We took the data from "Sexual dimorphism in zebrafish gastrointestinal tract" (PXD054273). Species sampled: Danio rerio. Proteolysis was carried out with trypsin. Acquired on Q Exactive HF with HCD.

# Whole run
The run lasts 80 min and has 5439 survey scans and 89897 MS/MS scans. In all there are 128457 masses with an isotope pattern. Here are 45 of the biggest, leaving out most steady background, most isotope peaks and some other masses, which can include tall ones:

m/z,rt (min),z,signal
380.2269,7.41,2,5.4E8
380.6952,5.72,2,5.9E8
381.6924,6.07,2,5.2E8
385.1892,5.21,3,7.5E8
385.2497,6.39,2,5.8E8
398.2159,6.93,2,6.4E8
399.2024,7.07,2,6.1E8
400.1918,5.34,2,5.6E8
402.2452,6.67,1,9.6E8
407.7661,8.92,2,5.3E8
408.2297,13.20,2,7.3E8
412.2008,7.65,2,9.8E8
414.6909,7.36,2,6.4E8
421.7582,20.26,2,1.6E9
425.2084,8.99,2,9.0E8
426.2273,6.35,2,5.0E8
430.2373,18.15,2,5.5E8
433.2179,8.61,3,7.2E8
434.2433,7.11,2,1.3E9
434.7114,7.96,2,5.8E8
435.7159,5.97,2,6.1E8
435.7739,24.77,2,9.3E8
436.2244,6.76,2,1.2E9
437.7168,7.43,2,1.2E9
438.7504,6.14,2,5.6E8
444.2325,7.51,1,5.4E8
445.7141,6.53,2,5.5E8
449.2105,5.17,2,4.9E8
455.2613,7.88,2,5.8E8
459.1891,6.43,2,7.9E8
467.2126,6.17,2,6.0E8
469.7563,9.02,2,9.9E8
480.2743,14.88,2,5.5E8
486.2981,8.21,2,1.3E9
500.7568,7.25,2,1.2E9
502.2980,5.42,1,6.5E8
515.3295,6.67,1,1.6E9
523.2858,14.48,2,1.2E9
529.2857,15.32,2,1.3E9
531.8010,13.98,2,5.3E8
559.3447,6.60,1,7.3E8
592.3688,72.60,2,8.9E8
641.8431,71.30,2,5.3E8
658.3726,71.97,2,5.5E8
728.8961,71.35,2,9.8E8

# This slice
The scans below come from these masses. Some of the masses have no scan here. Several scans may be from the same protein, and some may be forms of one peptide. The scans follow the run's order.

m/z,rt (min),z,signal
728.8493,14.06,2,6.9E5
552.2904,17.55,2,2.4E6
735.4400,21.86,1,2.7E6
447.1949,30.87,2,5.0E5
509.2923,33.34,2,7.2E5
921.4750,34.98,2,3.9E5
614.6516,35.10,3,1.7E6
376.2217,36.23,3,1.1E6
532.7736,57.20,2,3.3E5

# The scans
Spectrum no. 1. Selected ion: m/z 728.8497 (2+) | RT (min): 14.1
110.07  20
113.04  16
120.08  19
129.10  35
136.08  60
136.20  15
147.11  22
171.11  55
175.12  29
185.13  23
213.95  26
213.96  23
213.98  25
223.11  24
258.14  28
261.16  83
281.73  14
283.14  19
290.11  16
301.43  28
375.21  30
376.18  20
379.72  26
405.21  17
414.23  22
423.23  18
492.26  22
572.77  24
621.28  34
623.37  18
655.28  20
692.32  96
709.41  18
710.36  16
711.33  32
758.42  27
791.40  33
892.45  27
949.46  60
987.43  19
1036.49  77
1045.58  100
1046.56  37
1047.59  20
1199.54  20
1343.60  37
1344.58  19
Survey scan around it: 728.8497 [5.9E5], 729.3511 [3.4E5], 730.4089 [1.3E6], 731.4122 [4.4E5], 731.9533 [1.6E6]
Proposed peptide: IGSYSGTVASGTN(deam)NK
Est. probability: 0.90
Lower-ranked matches: IGSYSGTVASGTNN(deam)K, probability 0.05
Too few site-determining ions to place the modification firmly.
From: Uncharacterized protein isoform X1 (si:ch211-240l19.7, A0AC58J8M0)
What each peak is under the best match:
- y1-H2O, 129.10
- immonium Y, 136.08
- y1, 147.11
- b2, 171.11
- b3, 258.14
- y2, 261.16
- y3, 376.18
- y6, 621.28
- y7, 692.32
- y8, 791.40
- y9, 892.45
- y10, 949.46
- y11, 1036.49
- y12, 1199.54
- y14, 1343.60

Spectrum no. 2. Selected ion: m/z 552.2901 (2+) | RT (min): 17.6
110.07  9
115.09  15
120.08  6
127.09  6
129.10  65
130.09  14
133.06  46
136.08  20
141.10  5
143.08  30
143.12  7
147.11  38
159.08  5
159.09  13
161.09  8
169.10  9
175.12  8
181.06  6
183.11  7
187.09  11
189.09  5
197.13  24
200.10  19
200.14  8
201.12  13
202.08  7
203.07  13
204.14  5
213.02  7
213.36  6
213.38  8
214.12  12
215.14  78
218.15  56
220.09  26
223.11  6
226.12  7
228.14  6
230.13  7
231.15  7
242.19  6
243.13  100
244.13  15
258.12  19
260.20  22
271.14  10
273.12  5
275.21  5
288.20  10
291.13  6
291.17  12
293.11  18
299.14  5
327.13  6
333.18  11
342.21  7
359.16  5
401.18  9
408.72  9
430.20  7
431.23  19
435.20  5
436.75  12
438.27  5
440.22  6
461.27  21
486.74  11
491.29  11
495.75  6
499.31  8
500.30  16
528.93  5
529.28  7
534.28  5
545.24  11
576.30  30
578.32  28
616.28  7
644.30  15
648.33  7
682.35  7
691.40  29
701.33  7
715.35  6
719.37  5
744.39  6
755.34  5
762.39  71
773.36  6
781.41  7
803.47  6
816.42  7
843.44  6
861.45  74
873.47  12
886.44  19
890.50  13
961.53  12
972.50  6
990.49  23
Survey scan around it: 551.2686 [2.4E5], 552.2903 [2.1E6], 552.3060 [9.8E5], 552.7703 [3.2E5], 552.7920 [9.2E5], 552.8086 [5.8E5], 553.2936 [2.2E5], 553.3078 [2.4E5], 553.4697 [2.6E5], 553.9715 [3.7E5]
Proposed peptide: LEVWDKDAK
Est. probability: 0.99
From: Uncharacterized protein isoform X1 (si:ch211-240l19.7, A0AC58J8M0)
What each peak is:
- y1-H2O, 129.10
- y1-NH3, 130.09
- y1, 147.11
- immonium W, 159.09
- y2-H2O, 200.14
- y2-NH3, 201.12
- a2, 215.14
- y2, 218.15
- b2, 243.13
- y3, 333.18
- b3, 342.21
- int. DKD, 359.16
- int. VWD, 401.18
- y7++, 431.23
- y4, 461.27
- y8-H2O++, 486.74
- y8++, 495.75
- int. VWDK, 529.28
- int. WDKD, 545.24
- y5, 576.30
- y7-H2O, 843.44
- y7, 861.45
- b7, 886.44
- y8, 990.49
Apparently also in the isolation window: AAAQALSSIGSK (2+), giving b2 143.08, b3 214.12, y3 291.17, y6 578.32, y7 691.40, y9 890.50, y10 961.53

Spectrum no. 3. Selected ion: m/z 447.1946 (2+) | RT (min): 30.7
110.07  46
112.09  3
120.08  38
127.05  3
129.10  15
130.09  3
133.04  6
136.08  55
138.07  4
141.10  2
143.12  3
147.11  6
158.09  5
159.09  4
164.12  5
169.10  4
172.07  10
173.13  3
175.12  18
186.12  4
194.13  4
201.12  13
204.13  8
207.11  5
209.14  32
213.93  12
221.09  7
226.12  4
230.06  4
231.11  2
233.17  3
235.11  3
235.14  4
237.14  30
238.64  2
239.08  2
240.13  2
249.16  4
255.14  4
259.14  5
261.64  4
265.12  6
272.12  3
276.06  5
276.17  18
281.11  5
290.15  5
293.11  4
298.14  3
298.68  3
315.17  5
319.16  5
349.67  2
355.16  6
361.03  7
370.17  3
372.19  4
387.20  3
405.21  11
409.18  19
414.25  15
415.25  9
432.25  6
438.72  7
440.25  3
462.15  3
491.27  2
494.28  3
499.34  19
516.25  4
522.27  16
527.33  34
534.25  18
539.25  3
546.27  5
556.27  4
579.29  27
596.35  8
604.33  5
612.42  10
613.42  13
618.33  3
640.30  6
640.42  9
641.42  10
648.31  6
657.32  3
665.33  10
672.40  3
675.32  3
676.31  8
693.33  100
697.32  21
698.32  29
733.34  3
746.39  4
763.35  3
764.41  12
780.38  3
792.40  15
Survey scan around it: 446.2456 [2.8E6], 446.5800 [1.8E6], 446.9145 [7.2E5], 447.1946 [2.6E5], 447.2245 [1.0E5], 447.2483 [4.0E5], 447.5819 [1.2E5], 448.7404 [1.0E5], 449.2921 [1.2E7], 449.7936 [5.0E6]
Proposed peptide: C(cam)DWLDGK
Est. probability: 0.90
From: Peptidyl-prolyl cis-trans isomerase (ppih, Q6TLD7)
What each peak is:
- y1-H2O, 129.10
- y1-NH3, 130.09
- a1, 133.04
- y1, 147.11
- immonium W, 159.09
- y2-H2O, 186.12
- y2, 204.13
- b2, 276.06
- y3, 319.16
- y4, 432.25
- b3, 462.15
- y5, 618.33
Apparently also in the isolation window: RISGLIYEETR (3+), giving y1 175.12, y2 276.17, y3 405.21, b4 414.25, b5 527.33, y4 534.25, b6 640.42, y5 697.32

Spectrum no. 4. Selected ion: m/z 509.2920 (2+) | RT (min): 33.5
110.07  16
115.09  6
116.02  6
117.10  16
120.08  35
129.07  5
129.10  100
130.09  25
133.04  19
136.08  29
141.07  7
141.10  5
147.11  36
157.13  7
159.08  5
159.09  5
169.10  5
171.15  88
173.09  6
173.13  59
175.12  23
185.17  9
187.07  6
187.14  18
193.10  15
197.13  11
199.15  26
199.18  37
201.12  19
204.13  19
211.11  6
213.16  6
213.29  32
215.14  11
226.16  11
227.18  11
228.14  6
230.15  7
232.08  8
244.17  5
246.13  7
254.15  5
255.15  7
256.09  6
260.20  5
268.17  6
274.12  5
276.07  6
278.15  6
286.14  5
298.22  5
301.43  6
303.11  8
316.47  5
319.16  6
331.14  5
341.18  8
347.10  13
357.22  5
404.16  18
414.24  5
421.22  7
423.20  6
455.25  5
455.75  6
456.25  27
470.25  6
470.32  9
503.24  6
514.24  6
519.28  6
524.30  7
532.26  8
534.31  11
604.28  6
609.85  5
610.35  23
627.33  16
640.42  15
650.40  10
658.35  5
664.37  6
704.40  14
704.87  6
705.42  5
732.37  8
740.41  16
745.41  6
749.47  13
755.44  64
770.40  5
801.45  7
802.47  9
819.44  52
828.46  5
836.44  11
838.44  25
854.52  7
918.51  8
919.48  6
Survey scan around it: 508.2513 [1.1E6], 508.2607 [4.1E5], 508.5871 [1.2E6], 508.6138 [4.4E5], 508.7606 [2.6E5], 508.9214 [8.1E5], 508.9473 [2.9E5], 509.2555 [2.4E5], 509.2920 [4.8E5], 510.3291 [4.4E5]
Proposed peptide: VVDGLLVM(ox)R
Est. probability: 0.99
From: Peptidyl-prolyl cis-trans isomerase (ppih, Q6TLD7)
What each peak is:
- a2, 171.15
- y1, 175.12
- b2, 199.15
- y3, 421.22
- y4, 534.31
- y6-CH4SO, 640.42
- y6, 704.40
- y7-CH4SO, 755.44
- y7, 819.44
- y8-CH4SO, 854.52
- y8, 918.51

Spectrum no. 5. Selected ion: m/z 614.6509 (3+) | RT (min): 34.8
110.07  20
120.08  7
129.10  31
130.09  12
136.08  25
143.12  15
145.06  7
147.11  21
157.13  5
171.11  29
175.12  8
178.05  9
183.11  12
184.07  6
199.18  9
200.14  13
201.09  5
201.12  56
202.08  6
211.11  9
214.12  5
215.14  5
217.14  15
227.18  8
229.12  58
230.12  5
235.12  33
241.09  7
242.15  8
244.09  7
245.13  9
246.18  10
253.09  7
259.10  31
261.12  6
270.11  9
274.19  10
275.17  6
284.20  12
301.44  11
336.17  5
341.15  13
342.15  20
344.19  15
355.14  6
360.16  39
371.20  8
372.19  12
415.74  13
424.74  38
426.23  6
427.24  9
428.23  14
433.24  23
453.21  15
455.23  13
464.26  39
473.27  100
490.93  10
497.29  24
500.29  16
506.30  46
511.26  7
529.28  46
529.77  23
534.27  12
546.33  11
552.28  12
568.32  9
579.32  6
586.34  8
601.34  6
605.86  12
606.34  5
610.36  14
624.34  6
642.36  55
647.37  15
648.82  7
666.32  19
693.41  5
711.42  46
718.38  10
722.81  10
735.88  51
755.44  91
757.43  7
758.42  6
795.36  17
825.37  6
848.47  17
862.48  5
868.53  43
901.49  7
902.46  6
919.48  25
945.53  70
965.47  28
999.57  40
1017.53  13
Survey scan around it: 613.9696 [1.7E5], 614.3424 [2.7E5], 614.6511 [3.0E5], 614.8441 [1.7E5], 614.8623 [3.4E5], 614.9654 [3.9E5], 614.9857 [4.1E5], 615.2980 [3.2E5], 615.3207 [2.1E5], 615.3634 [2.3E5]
Proposed peptide: GSNLPGDALGNKPDPYVK
Est. probability: 0.90
From: Uncharacterized protein isoform X1 (si:ch211-240l19.7, A0AC58J8M0)
What each peak is:
- y1-H2O, 129.10
- y1-NH3, 130.09
- immonium Y, 136.08
- b2, 145.06
- y1, 147.11
- b3-H2O, 241.09
- y2, 246.18
- b3, 259.10
- a4, 344.19
- b4, 372.19
- y4, 506.30
- y11++, 601.34
- y6, 718.38
- y14++, 735.88
- y9, 1017.53
Apparently also in the isolation window: HDLSVNEEGSQTISAQK (3+), giving b2 253.09, y2 275.17, y4 433.24, b4 453.21, y5 546.33, b5 552.28, y6 647.37, b6 666.32, b7 795.36

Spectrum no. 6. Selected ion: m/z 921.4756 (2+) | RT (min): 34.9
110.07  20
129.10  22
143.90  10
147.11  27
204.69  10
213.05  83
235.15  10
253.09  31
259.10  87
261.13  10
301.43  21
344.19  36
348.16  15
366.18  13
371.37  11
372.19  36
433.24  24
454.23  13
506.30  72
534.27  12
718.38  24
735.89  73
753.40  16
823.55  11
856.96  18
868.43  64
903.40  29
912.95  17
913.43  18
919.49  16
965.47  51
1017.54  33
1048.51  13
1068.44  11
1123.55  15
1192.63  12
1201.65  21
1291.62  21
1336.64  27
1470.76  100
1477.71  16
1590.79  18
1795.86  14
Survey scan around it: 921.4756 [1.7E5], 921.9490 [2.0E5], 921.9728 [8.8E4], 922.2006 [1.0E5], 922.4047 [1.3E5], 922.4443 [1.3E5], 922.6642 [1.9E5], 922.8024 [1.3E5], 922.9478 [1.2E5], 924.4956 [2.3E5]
The same neutral mass as scan 5, at another charge and at about the same time. The peaks in common include that scan's b3, b4, y1, y4, y6, y9 and y14++.
Proposed peptide: GSNLPGDALGNKPDPYVK
Est. probability: 0.90
From: Uncharacterized protein isoform X1 (si:ch211-240l19.7, A0AC58J8M0)
What each peak is:
- y1-H2O, 129.10
- y1, 147.11
- b3, 259.10
- a4, 344.19
- b4, 372.19
- int. PGDAL, 454.23
- y4, 506.30
- y6, 718.38
- y14++, 735.89
- y9, 1017.54
- y11, 1201.65
- b14, 1336.64
- y14, 1470.76
Apparently also in the isolation window: HDLSVNEEGSQTISAQK (2+), giving b2 253.09, b3 366.18, y4 433.24, y9 919.49, y12 1291.62, y14 1477.71, y15 1590.79

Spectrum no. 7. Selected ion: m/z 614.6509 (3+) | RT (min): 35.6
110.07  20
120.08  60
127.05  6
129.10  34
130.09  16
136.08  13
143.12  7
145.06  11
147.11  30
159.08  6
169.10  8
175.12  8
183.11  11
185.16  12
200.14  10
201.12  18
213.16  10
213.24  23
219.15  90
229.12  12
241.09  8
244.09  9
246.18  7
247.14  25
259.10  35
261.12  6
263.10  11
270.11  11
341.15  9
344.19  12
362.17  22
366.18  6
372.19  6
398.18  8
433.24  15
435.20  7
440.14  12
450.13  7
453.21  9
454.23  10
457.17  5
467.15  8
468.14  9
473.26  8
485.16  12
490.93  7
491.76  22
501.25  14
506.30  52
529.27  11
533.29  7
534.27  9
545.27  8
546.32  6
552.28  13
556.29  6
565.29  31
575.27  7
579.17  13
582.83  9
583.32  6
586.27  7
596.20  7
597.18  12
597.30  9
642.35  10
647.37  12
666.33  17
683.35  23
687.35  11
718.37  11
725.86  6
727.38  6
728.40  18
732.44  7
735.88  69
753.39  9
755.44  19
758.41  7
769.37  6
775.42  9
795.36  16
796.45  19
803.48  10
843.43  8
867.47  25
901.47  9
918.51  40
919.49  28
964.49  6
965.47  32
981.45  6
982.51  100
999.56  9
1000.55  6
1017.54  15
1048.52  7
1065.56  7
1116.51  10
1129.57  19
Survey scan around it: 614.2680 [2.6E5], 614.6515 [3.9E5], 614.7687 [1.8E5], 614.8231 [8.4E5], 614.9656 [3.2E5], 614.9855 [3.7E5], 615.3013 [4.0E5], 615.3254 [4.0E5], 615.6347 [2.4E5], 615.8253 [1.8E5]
Same precursor as scan 5. The peaks in common include scan 5's b3, b4, y1, y2, y4, y6, y9 and y14++.
Proposed peptide: GSNLPGDALGNKPDPYVK
Est. probability: 0.99
From: Uncharacterized protein isoform X1 (si:ch211-240l19.7, A0AC58J8M0)
What each peak is:
- b2-H2O, 127.05
- y1-H2O, 129.10
- y1-NH3, 130.09
- immonium Y, 136.08
- b2, 145.06
- y1, 147.11
- b3-H2O, 241.09
- y2, 246.18
- b3, 259.10
- a4, 344.19
- b4, 372.19
- y4, 506.30
- y13++, 687.35
- y6, 718.37
- y14++, 735.88
- y9, 1017.54
Apparently also in the isolation window: HDLSVNEEGSQTISAQK (3+), giving b3 366.18, y4 433.24, b4 453.21, b5 552.28, y6 647.37, b6 666.33, b7 795.36, y10 1048.52

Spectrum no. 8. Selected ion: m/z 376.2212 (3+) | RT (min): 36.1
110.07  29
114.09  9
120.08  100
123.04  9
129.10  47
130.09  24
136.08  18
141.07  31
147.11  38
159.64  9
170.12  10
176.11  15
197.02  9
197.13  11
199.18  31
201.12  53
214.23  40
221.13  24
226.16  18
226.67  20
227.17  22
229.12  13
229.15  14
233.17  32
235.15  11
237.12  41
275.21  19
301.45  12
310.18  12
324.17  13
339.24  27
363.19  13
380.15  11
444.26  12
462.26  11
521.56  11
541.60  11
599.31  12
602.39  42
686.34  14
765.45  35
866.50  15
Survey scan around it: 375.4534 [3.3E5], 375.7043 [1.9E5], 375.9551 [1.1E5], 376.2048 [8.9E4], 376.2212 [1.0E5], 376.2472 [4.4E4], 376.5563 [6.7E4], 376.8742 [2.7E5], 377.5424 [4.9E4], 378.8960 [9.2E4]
Proposed peptide: none found

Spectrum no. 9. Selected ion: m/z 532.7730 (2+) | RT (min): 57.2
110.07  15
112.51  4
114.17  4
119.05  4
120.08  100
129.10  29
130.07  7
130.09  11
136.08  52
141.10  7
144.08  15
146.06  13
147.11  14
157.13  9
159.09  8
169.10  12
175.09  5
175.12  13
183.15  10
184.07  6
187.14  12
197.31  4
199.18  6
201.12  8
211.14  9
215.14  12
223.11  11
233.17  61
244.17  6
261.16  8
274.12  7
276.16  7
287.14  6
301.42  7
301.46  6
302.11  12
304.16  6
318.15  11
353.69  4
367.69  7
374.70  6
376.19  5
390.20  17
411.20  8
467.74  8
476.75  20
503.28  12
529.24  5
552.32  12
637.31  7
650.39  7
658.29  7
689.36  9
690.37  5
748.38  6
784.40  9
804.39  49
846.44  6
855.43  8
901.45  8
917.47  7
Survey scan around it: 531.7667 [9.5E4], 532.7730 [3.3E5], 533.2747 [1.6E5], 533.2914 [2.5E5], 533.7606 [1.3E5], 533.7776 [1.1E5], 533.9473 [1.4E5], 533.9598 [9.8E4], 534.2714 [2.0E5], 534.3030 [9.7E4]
Proposed peptide: FIDWINEK
Est. probability: 0.99
From: trypsin (habp2, F1QW52)
What each peak is:
- immonium F, 120.08
- y1-H2O, 129.10
- y1-NH3, 130.09
- y1, 147.11
- immonium W, 159.09
- a2, 233.17
- b2, 261.16
- y2, 276.16
- int. DW, 302.11
- b3, 376.19
- y3, 390.20
- y4, 503.28
- int. DWIN, 529.24
- y5, 689.36
- y6, 804.39
- y7, 917.47

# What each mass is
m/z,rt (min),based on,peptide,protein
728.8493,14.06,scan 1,IGSYSGTVASGTN(deam)NK (site uncertain),si:ch211-240l19.7
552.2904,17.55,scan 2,LEVWDKDAK,si:ch211-240l19.7
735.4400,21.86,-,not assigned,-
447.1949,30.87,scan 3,C(cam)DWLDGK,ppih
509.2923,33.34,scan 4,VVDGLLVM(ox)R,ppih
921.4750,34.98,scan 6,GSNLPGDALGNKPDPYVK,si:ch211-240l19.7
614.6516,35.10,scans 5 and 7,GSNLPGDALGNKPDPYVK,si:ch211-240l19.7
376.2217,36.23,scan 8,not assigned,-
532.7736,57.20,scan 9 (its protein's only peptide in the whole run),FIDWINEK,habp2 (rests on one peptide)

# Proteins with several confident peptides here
- Scans 1, 2, 5, 6 and 7: 3 peptides of Uncharacterized protein isoform X1 (si:ch211-240l19.7, A0AC58J8M0). These scans cover residues 48-65, 103-111 and 116-130 of its 147 residues.
- Scans 3 and 4: 2 peptides of Peptidyl-prolyl cis-trans isomerase (ppih, Q6TLD7). These scans cover residues 131-137 and 144-152 of its 177 residues.